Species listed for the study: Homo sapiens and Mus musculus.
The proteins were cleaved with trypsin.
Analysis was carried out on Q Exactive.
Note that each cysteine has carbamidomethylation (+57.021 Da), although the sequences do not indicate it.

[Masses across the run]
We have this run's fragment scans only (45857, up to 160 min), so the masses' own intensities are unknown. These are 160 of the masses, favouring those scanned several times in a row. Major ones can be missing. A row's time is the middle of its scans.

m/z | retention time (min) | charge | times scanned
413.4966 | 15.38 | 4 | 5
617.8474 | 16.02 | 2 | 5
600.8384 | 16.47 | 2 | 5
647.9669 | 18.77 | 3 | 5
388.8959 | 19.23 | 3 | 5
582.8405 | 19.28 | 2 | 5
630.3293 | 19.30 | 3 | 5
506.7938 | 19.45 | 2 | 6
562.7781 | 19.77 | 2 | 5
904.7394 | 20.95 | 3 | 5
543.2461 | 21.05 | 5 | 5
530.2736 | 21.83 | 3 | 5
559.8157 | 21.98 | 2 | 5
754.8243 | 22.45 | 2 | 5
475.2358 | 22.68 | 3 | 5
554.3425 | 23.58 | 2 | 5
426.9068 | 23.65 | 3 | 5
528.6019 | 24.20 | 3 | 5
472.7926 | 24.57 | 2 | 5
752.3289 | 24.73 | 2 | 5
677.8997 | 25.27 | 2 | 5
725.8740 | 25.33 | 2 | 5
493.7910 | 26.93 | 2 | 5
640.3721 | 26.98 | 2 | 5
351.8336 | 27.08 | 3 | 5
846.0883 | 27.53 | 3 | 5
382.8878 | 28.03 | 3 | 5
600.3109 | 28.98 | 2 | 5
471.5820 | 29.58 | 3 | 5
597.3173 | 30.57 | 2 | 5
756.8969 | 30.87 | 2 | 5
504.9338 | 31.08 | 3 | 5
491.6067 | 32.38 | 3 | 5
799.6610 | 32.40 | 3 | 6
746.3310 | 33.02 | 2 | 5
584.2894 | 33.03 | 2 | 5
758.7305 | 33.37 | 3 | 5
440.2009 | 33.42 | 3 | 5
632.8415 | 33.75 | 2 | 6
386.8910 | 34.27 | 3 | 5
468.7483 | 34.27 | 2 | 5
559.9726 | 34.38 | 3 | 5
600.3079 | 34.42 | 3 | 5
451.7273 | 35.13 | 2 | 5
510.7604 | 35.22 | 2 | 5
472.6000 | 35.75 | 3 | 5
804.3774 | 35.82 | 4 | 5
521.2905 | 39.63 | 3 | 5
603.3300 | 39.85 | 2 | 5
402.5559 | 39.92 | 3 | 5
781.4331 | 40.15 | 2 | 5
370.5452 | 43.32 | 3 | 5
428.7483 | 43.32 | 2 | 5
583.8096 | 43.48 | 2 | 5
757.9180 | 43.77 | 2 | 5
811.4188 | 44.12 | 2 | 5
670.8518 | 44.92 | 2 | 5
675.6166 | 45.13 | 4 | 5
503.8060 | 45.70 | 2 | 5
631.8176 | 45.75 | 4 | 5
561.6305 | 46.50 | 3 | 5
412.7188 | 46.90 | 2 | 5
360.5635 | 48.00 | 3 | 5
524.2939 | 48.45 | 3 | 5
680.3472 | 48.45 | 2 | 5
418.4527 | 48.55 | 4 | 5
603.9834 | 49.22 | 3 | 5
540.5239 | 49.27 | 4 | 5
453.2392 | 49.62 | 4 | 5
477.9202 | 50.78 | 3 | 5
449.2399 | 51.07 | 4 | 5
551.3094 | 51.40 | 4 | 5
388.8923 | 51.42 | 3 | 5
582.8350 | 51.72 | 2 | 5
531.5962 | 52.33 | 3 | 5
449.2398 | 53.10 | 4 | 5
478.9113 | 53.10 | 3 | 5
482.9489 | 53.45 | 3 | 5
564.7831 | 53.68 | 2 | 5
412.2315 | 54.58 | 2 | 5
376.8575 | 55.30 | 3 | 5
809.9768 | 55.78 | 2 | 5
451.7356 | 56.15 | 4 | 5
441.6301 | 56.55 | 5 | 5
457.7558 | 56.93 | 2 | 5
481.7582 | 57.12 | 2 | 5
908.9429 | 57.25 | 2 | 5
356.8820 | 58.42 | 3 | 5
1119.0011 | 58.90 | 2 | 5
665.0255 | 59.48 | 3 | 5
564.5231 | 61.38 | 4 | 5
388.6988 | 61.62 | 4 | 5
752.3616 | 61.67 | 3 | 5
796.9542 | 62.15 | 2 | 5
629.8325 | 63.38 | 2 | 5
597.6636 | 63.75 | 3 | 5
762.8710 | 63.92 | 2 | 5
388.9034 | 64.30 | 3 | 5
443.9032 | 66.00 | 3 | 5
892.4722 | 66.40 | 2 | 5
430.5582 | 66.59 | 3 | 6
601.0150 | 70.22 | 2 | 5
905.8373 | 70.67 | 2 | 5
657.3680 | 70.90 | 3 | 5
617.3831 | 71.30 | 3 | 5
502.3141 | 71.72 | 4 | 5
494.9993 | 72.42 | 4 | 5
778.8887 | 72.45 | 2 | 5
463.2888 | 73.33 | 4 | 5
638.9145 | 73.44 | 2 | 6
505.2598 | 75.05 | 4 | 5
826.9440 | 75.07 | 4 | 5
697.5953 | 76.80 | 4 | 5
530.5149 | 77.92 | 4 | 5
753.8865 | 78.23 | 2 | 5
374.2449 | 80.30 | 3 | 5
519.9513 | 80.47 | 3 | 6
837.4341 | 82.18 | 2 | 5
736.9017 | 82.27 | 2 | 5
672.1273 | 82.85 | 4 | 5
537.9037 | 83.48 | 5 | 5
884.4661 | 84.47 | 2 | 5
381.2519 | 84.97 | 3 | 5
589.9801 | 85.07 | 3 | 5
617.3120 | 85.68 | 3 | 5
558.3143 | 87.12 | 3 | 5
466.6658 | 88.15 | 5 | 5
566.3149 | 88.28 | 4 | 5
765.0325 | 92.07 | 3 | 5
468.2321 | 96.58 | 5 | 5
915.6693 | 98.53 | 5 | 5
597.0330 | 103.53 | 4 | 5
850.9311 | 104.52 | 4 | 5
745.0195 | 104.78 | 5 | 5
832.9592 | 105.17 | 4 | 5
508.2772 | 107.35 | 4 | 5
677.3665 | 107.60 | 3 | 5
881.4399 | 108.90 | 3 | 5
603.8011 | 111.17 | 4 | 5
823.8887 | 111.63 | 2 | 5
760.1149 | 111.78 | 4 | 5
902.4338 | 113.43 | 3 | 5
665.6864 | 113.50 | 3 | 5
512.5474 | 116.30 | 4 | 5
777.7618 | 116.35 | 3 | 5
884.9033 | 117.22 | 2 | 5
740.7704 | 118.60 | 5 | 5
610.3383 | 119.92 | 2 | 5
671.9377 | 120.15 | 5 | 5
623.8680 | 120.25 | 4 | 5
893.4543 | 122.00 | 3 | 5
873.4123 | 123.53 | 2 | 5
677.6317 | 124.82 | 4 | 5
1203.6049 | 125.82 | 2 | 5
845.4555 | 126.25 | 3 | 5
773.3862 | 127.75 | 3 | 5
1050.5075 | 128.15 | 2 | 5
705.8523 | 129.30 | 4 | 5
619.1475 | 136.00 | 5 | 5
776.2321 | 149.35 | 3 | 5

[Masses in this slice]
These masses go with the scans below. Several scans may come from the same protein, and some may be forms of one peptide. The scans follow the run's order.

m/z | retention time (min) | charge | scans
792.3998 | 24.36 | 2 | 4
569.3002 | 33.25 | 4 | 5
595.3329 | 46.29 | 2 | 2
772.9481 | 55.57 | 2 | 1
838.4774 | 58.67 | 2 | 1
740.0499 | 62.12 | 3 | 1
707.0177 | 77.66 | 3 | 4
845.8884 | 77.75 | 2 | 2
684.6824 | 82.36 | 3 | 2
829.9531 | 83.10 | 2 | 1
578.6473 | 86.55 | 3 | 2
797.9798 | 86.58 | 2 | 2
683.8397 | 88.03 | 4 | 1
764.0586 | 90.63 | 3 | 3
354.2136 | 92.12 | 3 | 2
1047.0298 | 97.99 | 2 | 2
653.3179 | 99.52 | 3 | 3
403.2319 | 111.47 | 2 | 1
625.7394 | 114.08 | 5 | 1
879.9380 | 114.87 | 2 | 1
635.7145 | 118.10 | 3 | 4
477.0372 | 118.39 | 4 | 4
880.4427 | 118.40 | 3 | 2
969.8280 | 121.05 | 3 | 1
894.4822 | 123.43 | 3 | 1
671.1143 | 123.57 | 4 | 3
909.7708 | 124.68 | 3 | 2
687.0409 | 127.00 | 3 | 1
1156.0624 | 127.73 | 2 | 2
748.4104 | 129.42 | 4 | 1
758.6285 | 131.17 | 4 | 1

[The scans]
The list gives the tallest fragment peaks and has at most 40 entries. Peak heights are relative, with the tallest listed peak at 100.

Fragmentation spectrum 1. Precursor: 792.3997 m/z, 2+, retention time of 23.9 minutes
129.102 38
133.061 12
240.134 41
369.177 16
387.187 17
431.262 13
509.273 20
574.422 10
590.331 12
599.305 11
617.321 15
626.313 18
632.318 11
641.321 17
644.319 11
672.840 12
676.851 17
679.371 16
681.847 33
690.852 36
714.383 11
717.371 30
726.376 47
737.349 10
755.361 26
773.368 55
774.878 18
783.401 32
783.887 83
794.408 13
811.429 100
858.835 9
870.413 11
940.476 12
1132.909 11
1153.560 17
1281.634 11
Fragment ions:
133.061,y1
240.134,b2-18
369.177,b3-18
387.187,b3
431.262,y4
509.273,PPGEK internal
599.305,y11^2
617.321,y6
626.313,b5-18
632.318,b11-18^2
641.321,b11^2
644.319,b5
681.847,b12-18^2
690.852,b12^2
714.383,y7
717.371,b13-18^2
726.376,b13^2
755.361,b6-18
773.368,b6
783.401,prec-18^2
783.887,prec-17^2
794.408,y8-17
811.429,y8
870.413,b7
940.476,y9
1281.634,b11
First choice: EKEKEEPPGEKVAN - near certain

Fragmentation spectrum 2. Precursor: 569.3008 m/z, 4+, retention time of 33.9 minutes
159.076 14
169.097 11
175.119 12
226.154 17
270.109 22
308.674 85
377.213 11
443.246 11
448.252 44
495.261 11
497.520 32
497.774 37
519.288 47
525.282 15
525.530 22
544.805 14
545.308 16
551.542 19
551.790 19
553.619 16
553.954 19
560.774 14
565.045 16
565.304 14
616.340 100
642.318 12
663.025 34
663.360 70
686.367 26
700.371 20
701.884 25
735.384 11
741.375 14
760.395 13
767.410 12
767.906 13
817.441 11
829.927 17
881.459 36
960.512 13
Fragment ions:
159.076,b2
169.097,PA internal
175.119,y1
226.154,PK internal
270.109,b3-18
308.674,y6^2
377.213,y3
448.252,y4
495.261,b5-18
497.520,y18^4
497.774,y18^4 13C
519.288,y5
544.805,y10^2
545.308,y10^2 13C
551.542,y20^4
551.790,y20^4 13C
553.619,b15^3
553.954,b15^3 13C
565.045,prec-17^4
616.340,y6
663.025,y18^3
663.360,y18^3 13C
701.884,y13^2
741.375,b7
767.410,y14^2
767.906,y14^2 13C
829.927,b15^2
881.459,y16^2
960.512,y9
First choice: ASEPKEVMGEKKESKPAATTR - near certain

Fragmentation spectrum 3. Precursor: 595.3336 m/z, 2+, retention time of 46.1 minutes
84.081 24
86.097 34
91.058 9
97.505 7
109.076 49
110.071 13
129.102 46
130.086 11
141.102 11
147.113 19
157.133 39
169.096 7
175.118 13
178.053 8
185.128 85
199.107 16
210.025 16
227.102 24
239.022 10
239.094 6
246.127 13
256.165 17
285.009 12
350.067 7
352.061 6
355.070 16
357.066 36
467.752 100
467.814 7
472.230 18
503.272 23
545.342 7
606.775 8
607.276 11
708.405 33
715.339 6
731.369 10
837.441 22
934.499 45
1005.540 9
Fragment ions:
84.081,immonium K-17
86.097,immonium L/I
129.102,y1-18
130.086,y1-17
141.102,AP-28 internal
147.113,y1
157.133,a2
169.096,AP internal
185.128,b2
199.107,PE-28 internal
227.102,PE internal
256.165,b3
467.752,y9^2
503.272,y10^2
545.342,y6
708.405,y7
837.441,y8
934.499,y9
1005.540,y10
First choice: ALAPEYAKAAGK - near certain

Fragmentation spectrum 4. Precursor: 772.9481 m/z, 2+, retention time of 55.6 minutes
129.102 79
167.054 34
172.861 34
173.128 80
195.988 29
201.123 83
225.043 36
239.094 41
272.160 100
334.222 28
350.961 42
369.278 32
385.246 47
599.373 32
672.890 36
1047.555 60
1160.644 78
Fragment ions:
129.102,y1-18
173.128,a2
201.123,b2
272.160,b3
385.246,b4
599.373,b6
672.890,y12^2
1047.555,y9
1160.644,y10
First choice: TVALLTEKKADVEK - very likely

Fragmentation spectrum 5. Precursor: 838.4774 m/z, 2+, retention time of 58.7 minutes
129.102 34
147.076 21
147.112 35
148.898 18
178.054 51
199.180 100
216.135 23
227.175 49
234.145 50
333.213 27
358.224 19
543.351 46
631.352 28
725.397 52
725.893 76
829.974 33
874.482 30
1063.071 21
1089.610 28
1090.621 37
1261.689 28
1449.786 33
Fragment ions:
129.102,y1-18
147.112,y1
199.180,a2
216.135,y2-18
227.175,b2
234.145,y2
333.213,y3
543.351,y5
631.352,y12^2
725.397,y14^2
725.893,y14^2 13C
829.974,prec-17^2
874.482,y8
1089.610,y10
1090.621,y10 13C
1261.689,y12
1449.786,y14
First choice: IISTTASKTETPIVSK - near certain

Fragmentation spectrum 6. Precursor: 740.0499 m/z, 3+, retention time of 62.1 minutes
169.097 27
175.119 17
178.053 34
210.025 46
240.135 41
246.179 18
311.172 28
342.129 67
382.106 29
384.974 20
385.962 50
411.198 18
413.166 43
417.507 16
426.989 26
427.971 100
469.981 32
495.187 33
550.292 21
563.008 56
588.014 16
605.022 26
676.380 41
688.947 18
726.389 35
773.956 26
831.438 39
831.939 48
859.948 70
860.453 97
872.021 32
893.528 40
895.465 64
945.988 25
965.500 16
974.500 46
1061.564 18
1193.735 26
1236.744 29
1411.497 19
Fragment ions:
175.119,y1
240.135,PAA internal
311.172,GPGV internal
411.198,b6-18
726.389,y7
831.438,y17^2
831.939,y17^2 13C
859.948,y18^2
860.453,y18^2 13C
895.465,y19^2
945.988,y20^2
965.500,y21-18^2
974.500,y21^2
First choice: AAGAGTAGPASGPGVVRDPAASQPR - very likely

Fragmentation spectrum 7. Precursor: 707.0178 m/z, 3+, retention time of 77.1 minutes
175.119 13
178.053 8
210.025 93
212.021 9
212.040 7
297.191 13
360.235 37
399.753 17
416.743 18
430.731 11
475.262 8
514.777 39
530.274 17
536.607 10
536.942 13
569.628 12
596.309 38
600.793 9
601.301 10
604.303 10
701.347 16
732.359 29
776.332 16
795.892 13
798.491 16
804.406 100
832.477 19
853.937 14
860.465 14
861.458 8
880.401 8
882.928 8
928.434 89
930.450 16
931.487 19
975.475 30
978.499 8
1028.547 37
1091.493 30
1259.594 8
Fragment ions:
175.119,y1
297.191,PAK internal
360.235,y3
430.731,y7^2
475.262,y4
514.777,y9^2
530.274,b4
596.309,y10^2
604.303,y5
701.347,prec-17^3
732.359,y6
860.465,y7
880.401,b14^2
928.434,b7
931.487,y8
1028.547,y9
1091.493,b8
1259.594,b10
First choice: IRMEPWDYPAKQEDKGR - near certain

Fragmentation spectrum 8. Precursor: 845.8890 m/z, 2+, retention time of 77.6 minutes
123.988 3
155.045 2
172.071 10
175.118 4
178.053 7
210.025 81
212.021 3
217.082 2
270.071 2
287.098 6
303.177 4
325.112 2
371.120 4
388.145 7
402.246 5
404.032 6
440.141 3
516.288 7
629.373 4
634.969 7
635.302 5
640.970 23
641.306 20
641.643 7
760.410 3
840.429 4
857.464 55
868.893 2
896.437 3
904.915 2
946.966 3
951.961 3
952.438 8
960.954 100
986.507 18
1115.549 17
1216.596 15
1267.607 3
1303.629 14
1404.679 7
Fragment ions:
155.045,b2-17
172.071,b2
175.118,y1
270.071,b3-17
287.098,b3
303.177,y2
371.120,b4-17
388.145,b4
402.246,y3
516.288,y4
629.373,y5
760.410,y6
857.464,y7
986.507,y8
1115.549,y9
1216.596,y10
1303.629,y11
1404.679,y12
First choice: NGDTSTEEPMLNVQR - near certain

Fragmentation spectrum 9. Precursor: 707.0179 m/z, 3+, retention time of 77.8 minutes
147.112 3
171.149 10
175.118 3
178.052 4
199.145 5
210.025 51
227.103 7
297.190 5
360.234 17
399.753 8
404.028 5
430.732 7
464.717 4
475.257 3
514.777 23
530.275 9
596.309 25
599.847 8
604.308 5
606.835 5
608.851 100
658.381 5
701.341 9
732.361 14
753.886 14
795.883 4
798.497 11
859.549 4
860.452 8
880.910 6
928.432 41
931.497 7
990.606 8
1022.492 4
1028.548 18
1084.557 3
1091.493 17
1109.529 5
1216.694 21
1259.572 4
Same precursor as scan 7. Shared peaks include scan 7's y5, y6, y7, y7^2, y8, y9, y9^2 and y10^2.
Fragment ions:
175.118,y1
227.103,EP internal
297.190,PAK internal
360.234,y3
430.732,y7^2
464.717,b7^2
475.257,y4
514.777,y9^2
530.275,b4
596.309,y10^2
604.308,y5
701.341,prec-17^3
732.361,y6
860.452,y7
928.432,b7
931.497,y8
1028.548,y9
1091.493,b8
1259.572,b10
First choice: IRMEPWDYPAKQEDKGR - near certain

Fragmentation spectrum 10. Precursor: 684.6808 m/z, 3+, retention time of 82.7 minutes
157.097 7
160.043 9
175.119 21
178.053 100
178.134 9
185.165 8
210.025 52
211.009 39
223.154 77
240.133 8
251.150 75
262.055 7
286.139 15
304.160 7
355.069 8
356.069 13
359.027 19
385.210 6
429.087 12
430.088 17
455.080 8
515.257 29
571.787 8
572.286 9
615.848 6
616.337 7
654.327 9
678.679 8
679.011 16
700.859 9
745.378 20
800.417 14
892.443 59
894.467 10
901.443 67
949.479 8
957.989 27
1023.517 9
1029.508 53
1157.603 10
Fragment ions:
175.119,y1
223.154,a2
251.150,b2
304.160,y2
515.257,y8^2
571.787,b10-18^2
572.286,y14^3
616.337,y5
654.327,b11^2
678.679,prec-18^3
679.011,prec-18^3 13C
745.378,y6
800.417,y13^2
892.443,y7
901.443,y15^2
949.479,y16-17^2
957.989,y16^2
1023.517,b9
1029.508,y8
1157.603,y9
First choice: HLSDSINQKHFEQAIER - near certain

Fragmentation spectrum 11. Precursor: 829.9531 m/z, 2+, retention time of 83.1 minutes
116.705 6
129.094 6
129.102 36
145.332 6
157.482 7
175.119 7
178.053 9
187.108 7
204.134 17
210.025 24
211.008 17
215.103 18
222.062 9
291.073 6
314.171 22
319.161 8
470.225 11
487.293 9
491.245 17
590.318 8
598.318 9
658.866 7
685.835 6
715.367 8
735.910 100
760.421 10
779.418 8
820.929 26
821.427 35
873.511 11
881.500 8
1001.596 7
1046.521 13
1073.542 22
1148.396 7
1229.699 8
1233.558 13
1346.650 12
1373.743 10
Fragment ions:
129.102,y1-18
187.108,y2-17
204.134,y2
319.161,y3
470.225,PGSLD internal
491.245,y5
590.318,y6
598.318,PGSLDK internal
658.866,y13^2
735.910,y15^2
760.421,y8
779.418,y16^2
821.427,prec-17^2
873.511,y9
1001.596,y10
1229.699,y12
1373.743,y14
First choice: TSPGSLDKIAVVTADGK - near certain

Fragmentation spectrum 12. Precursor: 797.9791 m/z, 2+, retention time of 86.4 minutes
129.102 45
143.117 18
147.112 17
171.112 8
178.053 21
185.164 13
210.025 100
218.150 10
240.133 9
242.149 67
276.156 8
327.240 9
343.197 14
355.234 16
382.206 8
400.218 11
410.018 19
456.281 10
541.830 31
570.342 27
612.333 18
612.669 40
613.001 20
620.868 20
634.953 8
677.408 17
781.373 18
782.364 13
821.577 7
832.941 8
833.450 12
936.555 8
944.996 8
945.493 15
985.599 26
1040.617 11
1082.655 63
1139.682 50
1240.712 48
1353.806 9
Fragment ions:
129.102,y1-18
147.112,y1
218.150,y2
242.149,b3
327.240,a4
355.234,b4
456.281,b5
541.830,y11^2
570.342,y12^2
620.868,y13^2
677.408,y14^2
985.599,y10
1082.655,y11
1139.682,y12
1240.712,y13
1353.806,y14
First choice: GAILTGPPGTGKTLLAK - very likely

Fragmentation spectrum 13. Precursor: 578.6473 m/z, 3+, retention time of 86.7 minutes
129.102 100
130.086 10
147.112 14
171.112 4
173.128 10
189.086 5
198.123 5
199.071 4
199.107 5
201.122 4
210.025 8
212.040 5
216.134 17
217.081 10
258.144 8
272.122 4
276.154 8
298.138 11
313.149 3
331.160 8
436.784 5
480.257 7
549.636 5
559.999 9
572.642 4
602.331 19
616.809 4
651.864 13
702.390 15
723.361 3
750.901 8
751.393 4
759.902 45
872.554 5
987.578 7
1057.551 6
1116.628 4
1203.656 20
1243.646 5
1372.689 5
Fragment ions:
129.102,y1-18
130.086,y1-17
147.112,y1
173.128,TV-28 internal
189.086,DT-28 internal
198.123,b2-18
199.071,DT-18 internal
199.107,b2-17
201.122,TV internal
216.134,b2
217.081,DT internal
258.144,y2-18
276.154,y2
313.149,b3-18
331.160,b3
436.784,y7^2
549.636,y14^3
572.642,prec-18^3
602.331,y10^2
616.809,b11^2
651.864,y11^2
702.390,y12^2
750.901,y13-18^2
751.393,y13-17^2
759.902,y13^2
872.554,y7
987.578,y8
1116.628,y9
1203.656,y10
First choice: SKDTVSEDTIRLIEK - near certain

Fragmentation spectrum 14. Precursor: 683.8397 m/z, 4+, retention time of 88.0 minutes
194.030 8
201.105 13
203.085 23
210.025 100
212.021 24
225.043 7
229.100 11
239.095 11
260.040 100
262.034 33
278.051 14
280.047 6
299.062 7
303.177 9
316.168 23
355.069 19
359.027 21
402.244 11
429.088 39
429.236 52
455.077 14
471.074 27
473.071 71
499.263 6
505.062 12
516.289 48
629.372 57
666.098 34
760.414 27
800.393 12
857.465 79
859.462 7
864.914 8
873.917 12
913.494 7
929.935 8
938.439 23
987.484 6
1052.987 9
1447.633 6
Compared with scan 8, the neutral mass is about 1041.57 Da heavier. Recurring here: that scan's y2, y3, y4, y5, y6 and y7.
Fragment ions:
201.105,PM-28 internal
203.085,b2
229.100,PM internal
303.177,y2
316.168,b3
402.244,y3
429.236,y7^2
499.263,y4-17
516.289,y4
629.372,y5
760.414,y6
800.393,b15-18^2
857.465,y7
864.914,b16-18^2
873.917,b16^2
913.494,b8
929.935,b17-17^2
938.439,b17^2
First choice: AMIIAERQKN(+0.98)GDTSTEEPMLNVQR - likely

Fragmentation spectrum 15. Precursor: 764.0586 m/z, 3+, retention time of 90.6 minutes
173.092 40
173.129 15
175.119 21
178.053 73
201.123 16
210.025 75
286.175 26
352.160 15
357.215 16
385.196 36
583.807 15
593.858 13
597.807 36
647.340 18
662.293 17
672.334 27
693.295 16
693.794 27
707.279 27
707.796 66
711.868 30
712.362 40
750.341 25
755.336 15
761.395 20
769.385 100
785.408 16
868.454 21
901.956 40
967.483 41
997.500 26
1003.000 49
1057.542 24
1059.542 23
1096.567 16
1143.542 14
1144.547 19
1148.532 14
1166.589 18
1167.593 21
Fragment ions:
173.092,b2
175.119,y1
286.175,b3
357.215,b4
385.196,y7^2
597.807,b12^2
647.340,b13^2
672.334,y6
711.868,b14^2
761.395,b15^2
769.385,y7
868.454,y8
901.956,y17^2
967.483,y18^2
997.500,y9
1003.000,y19^2
1057.542,b11
1059.542,y20^2
1096.567,y10
First choice: TALAMGADRGIHVEVPPAEAER - near certain

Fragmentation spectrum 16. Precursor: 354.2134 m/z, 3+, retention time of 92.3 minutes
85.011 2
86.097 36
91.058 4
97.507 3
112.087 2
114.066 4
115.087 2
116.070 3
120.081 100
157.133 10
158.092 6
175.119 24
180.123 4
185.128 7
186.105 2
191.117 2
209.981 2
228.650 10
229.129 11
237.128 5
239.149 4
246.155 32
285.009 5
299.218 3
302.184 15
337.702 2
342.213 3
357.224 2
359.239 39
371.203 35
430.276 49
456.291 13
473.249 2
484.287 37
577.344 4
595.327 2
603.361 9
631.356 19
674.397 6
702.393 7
Fragment ions:
86.097,immonium L/I
112.087,immonium R-17
120.081,b2-17^2
157.133,AL-28 internal
158.092,y1-17
175.119,y1
180.123,y3^2
185.128,AL internal
186.105,b3^2
229.129,y2-17
239.149,b2-17
246.155,y2
342.213,y3-17
359.239,y3
371.203,b3
430.276,y4
456.291,a4
484.287,b4
577.344,y5
603.361,a5
631.356,b5
674.397,a6
702.393,b6
First choice: VRDLFALAR - near certain

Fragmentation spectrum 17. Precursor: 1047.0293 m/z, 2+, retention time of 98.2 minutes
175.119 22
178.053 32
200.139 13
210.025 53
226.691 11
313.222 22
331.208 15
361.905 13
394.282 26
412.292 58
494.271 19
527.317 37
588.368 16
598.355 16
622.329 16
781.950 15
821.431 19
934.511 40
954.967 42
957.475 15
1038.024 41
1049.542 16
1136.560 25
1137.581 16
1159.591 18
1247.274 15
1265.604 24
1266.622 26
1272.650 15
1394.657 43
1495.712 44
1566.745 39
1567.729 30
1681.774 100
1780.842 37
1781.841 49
Fragment ions:
175.119,y1
200.139,AK internal
313.222,b3
331.208,y3
394.282,b4-18
412.292,b4
494.271,y4
527.317,b5
598.355,b6
622.329,y5
821.431,y7
934.511,y8
954.967,y17^2
957.475,b9
1038.024,prec-18^2
1049.542,y9
1136.560,y10
1265.604,y11
1272.650,b12
1394.657,y12
1495.712,y13
1566.745,y14
1681.774,y15
1780.842,y16
1781.841,y16 13C
First choice: LAKVDATEESDLAQQYGVR - near certain

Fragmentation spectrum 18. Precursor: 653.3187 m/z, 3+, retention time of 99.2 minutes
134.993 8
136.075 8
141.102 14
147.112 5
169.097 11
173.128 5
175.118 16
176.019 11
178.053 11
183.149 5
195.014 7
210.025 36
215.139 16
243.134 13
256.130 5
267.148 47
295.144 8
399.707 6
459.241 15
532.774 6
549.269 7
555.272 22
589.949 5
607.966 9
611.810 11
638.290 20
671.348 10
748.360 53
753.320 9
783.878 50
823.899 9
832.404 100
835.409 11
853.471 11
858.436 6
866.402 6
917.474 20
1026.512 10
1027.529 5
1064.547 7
Fragment ions:
136.075,immonium Y
141.102,PA-28 internal
169.097,PA internal
175.118,y1
256.130,PAS internal
267.148,a2
295.144,b2
555.272,y15^3
611.810,y10^2
638.290,y5
748.360,y13^2
753.320,y6
783.878,y14^2
823.899,y15-17^2
832.404,y15^2
866.402,y7
First choice: FFPASADRTVIDYNGER - near certain

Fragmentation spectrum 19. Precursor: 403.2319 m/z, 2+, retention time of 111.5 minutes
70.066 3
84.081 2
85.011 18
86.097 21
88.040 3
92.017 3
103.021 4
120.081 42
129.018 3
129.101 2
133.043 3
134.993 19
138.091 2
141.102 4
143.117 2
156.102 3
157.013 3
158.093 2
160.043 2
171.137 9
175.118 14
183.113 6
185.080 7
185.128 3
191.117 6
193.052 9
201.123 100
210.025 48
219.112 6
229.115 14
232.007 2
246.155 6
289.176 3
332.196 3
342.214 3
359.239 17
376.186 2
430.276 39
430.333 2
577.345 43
Relative to scan 16, the neutral mass is about 255.17 Da lighter. Shared peaks include scan 16's y1, y2, y3, y4 and y5. Moved by the same mass: that scan's b4 to 229.115 (b2 here), b5 to 376.186 (b3 here).
Fragment ions:
86.097,immonium L/I
88.040,a1
120.081,immonium F
158.093,y1-17
175.118,y1
185.128,AL internal
191.117,FA-28 internal
201.123,a2
219.112,FA internal
229.115,b2
246.155,y2
289.176,y5^2
332.196,LFA internal
342.214,y3-17
359.239,y3
376.186,b3
430.276,y4
577.345,y5
First choice: DLFALAR - near certain

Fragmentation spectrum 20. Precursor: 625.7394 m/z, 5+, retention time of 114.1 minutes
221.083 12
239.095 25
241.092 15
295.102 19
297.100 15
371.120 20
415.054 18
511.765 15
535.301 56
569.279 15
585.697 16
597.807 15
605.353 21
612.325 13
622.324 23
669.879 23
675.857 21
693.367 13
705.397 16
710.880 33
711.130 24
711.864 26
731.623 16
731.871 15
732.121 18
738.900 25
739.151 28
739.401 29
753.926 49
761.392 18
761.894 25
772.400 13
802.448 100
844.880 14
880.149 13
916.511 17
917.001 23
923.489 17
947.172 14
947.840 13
Against scan 15, the neutral mass is about 834.51 Da heavier. The peaks in common include that scan's b12^2, b14^2 and b15^2. Shifted by that mass, divided by the ion's charge: scan 15's y7^2 to 802.448 (y15^2 here).
Fragment ions:
535.301,y15^3
597.807,b12^2
605.353,y11^2
622.324,prec-17^5
669.879,y12^2
705.397,y13^2
711.864,b14^2
753.926,y14^2
761.392,b15^2
761.894,b15^2 13C
802.448,y15^2
916.511,y17^2
923.489,y26^3
947.172,y27^3
First choice: TALAMGADRGIHVEVPPAEAERLGPLQVAR - very likely

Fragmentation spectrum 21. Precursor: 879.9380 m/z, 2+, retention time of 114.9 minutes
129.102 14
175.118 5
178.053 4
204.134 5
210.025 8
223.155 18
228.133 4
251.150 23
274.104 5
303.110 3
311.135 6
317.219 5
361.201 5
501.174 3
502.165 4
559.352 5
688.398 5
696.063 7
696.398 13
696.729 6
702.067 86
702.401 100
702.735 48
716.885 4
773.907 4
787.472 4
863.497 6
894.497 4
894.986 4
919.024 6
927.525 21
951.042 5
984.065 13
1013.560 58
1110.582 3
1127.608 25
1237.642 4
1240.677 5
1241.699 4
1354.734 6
Fragment ions:
175.118,y1
274.104,b3
303.110,GMN internal
501.174,b5-18
502.165,b5-17
559.352,y5
688.398,y6
787.472,y7
1013.560,y9
1110.582,y10-17
1127.608,y10
1240.677,y11
1354.734,y12
First choice: ESGMNLNPEVEGTLIR - near certain

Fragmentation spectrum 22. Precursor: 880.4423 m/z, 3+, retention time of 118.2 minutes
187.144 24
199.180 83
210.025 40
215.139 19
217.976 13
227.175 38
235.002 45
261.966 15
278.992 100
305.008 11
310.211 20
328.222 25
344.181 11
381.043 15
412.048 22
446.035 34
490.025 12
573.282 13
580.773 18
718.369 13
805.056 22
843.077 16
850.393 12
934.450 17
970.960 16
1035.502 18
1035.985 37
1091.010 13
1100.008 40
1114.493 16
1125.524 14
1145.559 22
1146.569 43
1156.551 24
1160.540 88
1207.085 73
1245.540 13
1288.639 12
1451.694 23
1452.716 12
Fragment ions:
187.144,IT-28 internal
199.180,a2
215.139,IT internal
227.175,b2
310.211,b3-18
328.222,b3
344.181,TLE internal
580.773,y10^2
718.369,y6
805.056,y20^3
934.450,y8
970.960,y16^2
1035.502,y17^2
1091.010,y18-18^2
1100.008,y18^2
1156.551,y19^2
1160.540,y10
1207.085,y20^2
1288.639,y11
1451.694,y12
First choice: LITLEEEMTKYKPESEELTAER - very likely

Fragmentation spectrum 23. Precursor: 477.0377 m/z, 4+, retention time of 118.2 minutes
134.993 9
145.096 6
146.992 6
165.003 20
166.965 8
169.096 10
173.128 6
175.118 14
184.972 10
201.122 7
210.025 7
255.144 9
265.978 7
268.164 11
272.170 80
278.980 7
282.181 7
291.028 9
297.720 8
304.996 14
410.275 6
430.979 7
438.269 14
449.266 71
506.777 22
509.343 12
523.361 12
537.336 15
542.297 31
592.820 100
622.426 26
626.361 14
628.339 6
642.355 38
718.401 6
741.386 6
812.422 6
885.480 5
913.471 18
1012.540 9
Fragment ions:
169.096,PA internal
173.128,VT-28 internal
175.118,y1
201.122,VT internal
255.144,y2-17
268.164,PAV internal
272.170,y2
282.181,LPA internal
410.275,KLPA internal
449.266,y7^2
506.777,y8^2
523.361,b5
542.297,y9^2
592.820,y10^2
622.426,b6
628.339,y5
642.355,y11^2
718.401,y13-18^2
1012.540,y8
First choice: LKLPAVVTADLRLNEPR - near certain

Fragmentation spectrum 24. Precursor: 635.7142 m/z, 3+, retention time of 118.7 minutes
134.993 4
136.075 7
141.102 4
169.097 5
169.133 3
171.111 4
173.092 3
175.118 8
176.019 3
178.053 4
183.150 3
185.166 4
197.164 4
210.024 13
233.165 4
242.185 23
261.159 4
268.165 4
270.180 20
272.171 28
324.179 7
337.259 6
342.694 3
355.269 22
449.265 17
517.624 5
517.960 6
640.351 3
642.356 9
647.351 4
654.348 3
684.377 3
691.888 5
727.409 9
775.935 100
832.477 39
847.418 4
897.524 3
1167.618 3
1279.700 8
Same neutral mass as scan 23, in a different charge state and at about the same time. Recurring here: that scan's y1, y2, y7^2 and y11^2.
Fragment ions:
141.102,PA-28 internal
169.097,PA internal
169.133,b3-18^2
171.111,AV internal
173.092,TA internal
175.118,y1
242.185,b2
268.165,PAV internal
270.180,AVV internal
272.171,y2
337.259,b3-18
355.269,b3
449.265,y7^2
517.624,y14^3
517.960,y14^3 13C
642.356,y11^2
691.888,y12^2
727.409,y13^2
775.935,y14^2
832.477,y15^2
897.524,y7
1167.618,y10-17
First choice: LKLPAVVTADLRLNEPR - near certain

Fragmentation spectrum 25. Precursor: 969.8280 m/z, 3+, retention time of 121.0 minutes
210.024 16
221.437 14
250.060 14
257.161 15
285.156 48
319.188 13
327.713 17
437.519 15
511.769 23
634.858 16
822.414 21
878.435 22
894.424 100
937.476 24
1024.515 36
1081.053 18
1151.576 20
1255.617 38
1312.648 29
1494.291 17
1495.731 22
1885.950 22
Fragment ions:
257.161,a3
285.156,b3
511.769,y9^2
822.414,b15^2
894.424,y8
1024.515,y18^2
1081.053,y19^2
1151.576,y10
1255.617,y22^2
1885.950,b17
First choice: VGQISFDLPRQGDMVLEKPYSEATAR - very likely

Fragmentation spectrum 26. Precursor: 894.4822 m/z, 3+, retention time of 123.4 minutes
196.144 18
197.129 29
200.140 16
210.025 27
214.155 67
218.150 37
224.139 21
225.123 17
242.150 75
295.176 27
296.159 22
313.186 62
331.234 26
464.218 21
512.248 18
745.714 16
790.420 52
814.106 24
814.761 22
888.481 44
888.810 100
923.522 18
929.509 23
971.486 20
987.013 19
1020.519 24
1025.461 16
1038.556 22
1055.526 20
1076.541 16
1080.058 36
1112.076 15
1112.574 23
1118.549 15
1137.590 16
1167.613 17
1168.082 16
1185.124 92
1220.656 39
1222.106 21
Fragment ions:
200.140,y2-18
214.155,a2
218.150,y2
224.139,b2-18
225.123,b2-17
242.150,b2
295.176,b3-18
296.159,b3-17
313.186,b3
331.234,y3
512.248,PIWD internal
790.420,y20^3
888.481,prec-18^3
888.810,prec-17^3
923.522,y8
929.509,y16^2
987.013,y17^2
1038.556,y9
1080.058,y18^2
1185.124,y20^2
1220.656,y21^2
First choice: QLAPIWDKLGETYKDHENIVIAK - very likely

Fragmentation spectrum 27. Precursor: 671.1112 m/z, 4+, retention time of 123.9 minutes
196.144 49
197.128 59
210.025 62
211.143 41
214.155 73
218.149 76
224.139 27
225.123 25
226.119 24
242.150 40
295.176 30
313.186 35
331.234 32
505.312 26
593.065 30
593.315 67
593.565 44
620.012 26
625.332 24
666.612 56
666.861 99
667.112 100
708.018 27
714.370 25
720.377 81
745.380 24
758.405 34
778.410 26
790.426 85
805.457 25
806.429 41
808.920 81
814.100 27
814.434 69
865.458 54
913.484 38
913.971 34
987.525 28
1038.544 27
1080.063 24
The same neutral mass as scan 26, at another charge and at about the same time. Shared peaks include that scan's b2, b3, y2, y3, y9, y18^2 and y20^3.
Fragment ions:
211.143,PI internal
214.155,a2
218.149,y2
224.139,b2-18
225.123,b2-17
242.150,b2
295.176,b3-18
313.186,b3
331.234,y3
505.312,b5-18
593.065,y20^4
593.315,y20^4 13C
593.565,y20^4 13C2
620.012,y16^3
666.612,prec-18^4
666.861,prec-17^4
667.112,prec-17^4 13C
720.377,y18^3
758.405,b13^2
790.426,y20^3
806.429,b7-18
808.920,y14^2
814.100,y21^3
814.434,y21^3 13C
865.458,y15^2
1038.544,y9
1080.063,y18^2
First choice: QLAPIWDKLGETYKDHENIVIAK - very likely

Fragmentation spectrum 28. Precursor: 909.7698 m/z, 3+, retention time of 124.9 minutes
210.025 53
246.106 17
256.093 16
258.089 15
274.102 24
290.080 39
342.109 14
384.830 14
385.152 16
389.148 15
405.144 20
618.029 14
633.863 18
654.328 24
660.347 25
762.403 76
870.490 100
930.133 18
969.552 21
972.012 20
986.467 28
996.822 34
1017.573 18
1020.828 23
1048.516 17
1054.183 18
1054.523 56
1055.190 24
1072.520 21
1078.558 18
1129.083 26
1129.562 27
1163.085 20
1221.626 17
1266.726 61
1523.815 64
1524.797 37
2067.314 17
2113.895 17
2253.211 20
Fragment ions:
290.080,b2
385.152,b3-18
389.148,CEV internal
633.863,y11^2
654.328,PCPSLV internal
660.347,y5
762.403,y13^2
870.490,y7
969.552,y8
1163.085,y20^2
1266.726,y11
1523.815,y13
First choice: ECICEVEGQVPCPSLVPLPKEMR - very likely

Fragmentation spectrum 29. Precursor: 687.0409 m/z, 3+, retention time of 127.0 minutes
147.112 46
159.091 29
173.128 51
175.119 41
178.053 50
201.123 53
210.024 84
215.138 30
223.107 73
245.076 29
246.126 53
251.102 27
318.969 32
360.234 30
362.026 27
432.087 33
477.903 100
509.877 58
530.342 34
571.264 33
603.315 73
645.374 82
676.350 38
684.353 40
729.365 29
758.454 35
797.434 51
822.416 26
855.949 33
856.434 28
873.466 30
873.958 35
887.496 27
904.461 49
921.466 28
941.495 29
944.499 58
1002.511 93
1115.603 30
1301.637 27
Fragment ions:
147.112,y1
360.234,y3
530.342,y5
571.264,b5
645.374,y6
684.353,b6
758.454,y7
797.434,b7
873.466,y15^2
887.496,y8
944.499,b8
1002.511,y9
1115.603,y10
1301.637,b11
First choice: KNAPCILFIDEIDAVGRK - near certain

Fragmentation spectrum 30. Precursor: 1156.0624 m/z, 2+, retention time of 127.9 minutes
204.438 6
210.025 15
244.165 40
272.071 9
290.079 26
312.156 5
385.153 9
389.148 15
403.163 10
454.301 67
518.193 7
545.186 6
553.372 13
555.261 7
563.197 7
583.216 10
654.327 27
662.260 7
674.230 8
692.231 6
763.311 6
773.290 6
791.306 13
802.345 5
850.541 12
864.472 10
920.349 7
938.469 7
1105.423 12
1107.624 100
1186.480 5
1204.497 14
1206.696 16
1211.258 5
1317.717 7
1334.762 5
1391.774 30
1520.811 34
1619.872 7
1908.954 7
Against scan 28, this peptide measures about 416.18 Da lighter. Recurring here: that scan's b2. Moved by the same mass: scan 28's y5 to 244.165 (y2 here), y7 to 454.301 (y4 here), y8 to 553.372 (y5 here), y11 to 850.541 (y8 here), y13 to 1107.624 (y10 here).
Fragment ions:
244.165,y2
272.071,b2-18
290.079,b2
385.153,b3-18
389.148,CEV internal
403.163,b3
454.301,y4
518.193,CEVE internal
545.186,b4-18
553.372,y5
555.261,PCPSL internal
563.197,b4
654.327,PCPSLV internal
674.230,b5-18
692.231,b5
763.311,a6
773.290,b6-18
791.306,b6
850.541,y8
920.349,b7
1105.423,b9
1107.624,y10
1186.480,b10-18
1204.497,b10
1206.696,y11
1317.717,y12-17
1334.762,y12
1391.774,y13
1520.811,y14
1619.872,y15
1908.954,y17
First choice: ECICEVEGQVPCPSLVPLPK - near certain

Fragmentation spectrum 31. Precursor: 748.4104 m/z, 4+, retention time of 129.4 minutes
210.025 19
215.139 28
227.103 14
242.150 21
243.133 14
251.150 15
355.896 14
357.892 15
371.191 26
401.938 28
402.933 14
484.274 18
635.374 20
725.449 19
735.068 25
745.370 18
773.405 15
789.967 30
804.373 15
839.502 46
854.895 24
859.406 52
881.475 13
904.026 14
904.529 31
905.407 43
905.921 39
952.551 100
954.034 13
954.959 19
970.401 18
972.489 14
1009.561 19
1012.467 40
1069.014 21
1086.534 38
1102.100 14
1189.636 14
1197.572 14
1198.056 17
Fragment ions:
635.374,y17^3
725.449,y13^2
745.370,b7
789.967,y14^2
839.502,y15^2
859.406,b8
904.026,y16^2
904.529,y16^2 13C
952.551,y17^2
972.489,b9
1009.561,y18^2
1086.534,b10
First choice: AIRESGMNLNPEVEGTLIRVPIPQVTR with an M+1 precursor - very likely

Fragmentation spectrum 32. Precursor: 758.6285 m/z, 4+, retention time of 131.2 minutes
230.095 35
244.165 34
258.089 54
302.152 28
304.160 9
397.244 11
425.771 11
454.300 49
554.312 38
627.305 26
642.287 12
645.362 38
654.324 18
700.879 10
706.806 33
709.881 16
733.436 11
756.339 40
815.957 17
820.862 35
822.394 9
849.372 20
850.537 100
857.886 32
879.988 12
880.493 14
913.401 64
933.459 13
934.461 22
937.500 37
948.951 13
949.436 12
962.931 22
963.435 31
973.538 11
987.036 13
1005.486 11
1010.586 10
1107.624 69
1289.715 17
Compared with scan 30, the neutral mass is about 720.37 Da heavier. Recurring here: scan 30's y2, y4, y8 and y10.
Fragment ions:
230.095,PC-28 internal
244.165,y2
258.089,PC internal
397.244,PSLV internal
425.771,y8^2
454.300,y4
554.312,y10^2
642.287,b9^2
654.324,PCPSLV internal
706.806,b10^2
756.339,b11^2
820.862,b12^2
849.372,b13^2
850.537,y8
913.401,b14^2
962.931,b15^2
963.435,b15^2 13C
1107.624,y10
First choice: KYCLRECICEVEGQVPCPSLVPLPK - very likely

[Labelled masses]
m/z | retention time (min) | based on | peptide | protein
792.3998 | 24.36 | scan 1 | EKEKEEPPGEKVAN | AFG3L2
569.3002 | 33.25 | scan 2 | ASEPKEVMGEKKESKPAATTR | AFG3L2
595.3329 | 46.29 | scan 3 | ALAPEYAKAAGK | P4HB
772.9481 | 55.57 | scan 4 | TVALLTEKKADVEK | AFG3L2
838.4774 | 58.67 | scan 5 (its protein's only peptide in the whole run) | IISTTASKTETPIVSK | VAPB (rests on one peptide)
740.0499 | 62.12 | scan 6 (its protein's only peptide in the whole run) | AAGAGTAGPASGPGVVRDPAASQPR | TERF2 (rests on one peptide)
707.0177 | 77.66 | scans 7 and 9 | IRMEPWDYPAKQEDKGR | MRPS34
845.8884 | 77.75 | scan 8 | NGDTSTEEPMLNVQR | MRPS34
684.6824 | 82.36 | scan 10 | HLSDSINQKHFEQAIER | AFG3L2
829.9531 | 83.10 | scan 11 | TSPGSLDKIAVVTADGK | MRRF
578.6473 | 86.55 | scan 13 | SKDTVSEDTIRLIEK | MRRF
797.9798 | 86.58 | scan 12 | GAILTGPPGTGKTLLAK | AFG3L2
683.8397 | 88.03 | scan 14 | AMIIAERQKN(+0.98)GDTSTEEPMLNVQR (uncertain) | MRPS34, if the peptide is right
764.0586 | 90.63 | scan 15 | TALAMGADRGIHVEVPPAEAER | ETFB
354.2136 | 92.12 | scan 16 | VRDLFALAR | AFG3L2
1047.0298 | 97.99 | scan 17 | LAKVDATEESDLAQQYGVR | P4HB
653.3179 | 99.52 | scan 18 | FFPASADRTVIDYNGER | P4HB
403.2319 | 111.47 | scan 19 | DLFALAR | AFG3L2
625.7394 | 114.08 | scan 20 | TALAMGADRGIHVEVPPAEAERLGPLQVAR | ETFB
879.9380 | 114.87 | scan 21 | ESGMNLNPEVEGTLIR | MRRF
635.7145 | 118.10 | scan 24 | LKLPAVVTADLRLNEPR | ETFB
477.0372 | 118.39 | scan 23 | LKLPAVVTADLRLNEPR | ETFB
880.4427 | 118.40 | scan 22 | LITLEEEMTKYKPESEELTAER | P4HB
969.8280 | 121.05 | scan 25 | VGQISFDLPRQGDMVLEKPYSEATAR | AFG3L2
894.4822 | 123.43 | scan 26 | QLAPIWDKLGETYKDHENIVIAK | P4HB
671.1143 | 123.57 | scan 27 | QLAPIWDKLGETYKDHENIVIAK | P4HB
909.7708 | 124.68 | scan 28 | ECICEVEGQVPCPSLVPLPKEMR | MRPS25
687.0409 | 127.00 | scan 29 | KNAPCILFIDEIDAVGRK | AFG3L2
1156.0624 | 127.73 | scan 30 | ECICEVEGQVPCPSLVPLPK | MRPS25
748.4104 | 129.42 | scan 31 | AIRESGMNLNPEVEGTLIRVPIPQVTR with an M+1 precursor | MRRF
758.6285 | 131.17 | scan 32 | KYCLRECICEVEGQVPCPSLVPLPK | MRPS25

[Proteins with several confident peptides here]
- Scans 1, 2, 4, 10, 12, 16, 19, 25 and 29: 9 peptides of Mitochondrial inner membrane m-AAA protease component AFG3L2 (AFG3L2, Q9Y4W6). These scans cover residues 86-106, 343-359, 389-415, 535-551, 670-695, 712-725 and 784-797 of its 797 residues.
- Scans 3, 17, 18, 22, 26 and 27: 5 peptides of Protein disulfide-isomerase (P4HB, P07237). These scans cover residues 58-69, 79-97, 317-338, 402-424 and 445-461 of its 508 residues.
- Scans 7, 8 and 9: 2 peptides of Small ribosomal subunit protein mS34 (MRPS34, P82930). These scans cover residues 181-212 of its 218 residues. Scan 14 may belong here too.
- Scans 11, 13, 21 and 31: 4 peptides of Ribosome-recycling factor, mitochondrial (MRRF, Q96E11). These scans cover residues 111-127, 161-187 and 222-236 of its 262 residues.
- Scans 15, 20, 23 and 24: 3 peptides of Electron transfer flavoprotein subunit beta (ETFB, P38117). These scans cover residues 77-106 and 175-191 of its 255 residues.
- Scans 28, 30 and 32: 3 peptides of Small ribosomal subunit protein mS25 (MRPS25, P82663). These scans cover residues 133-160 of its 173 residues.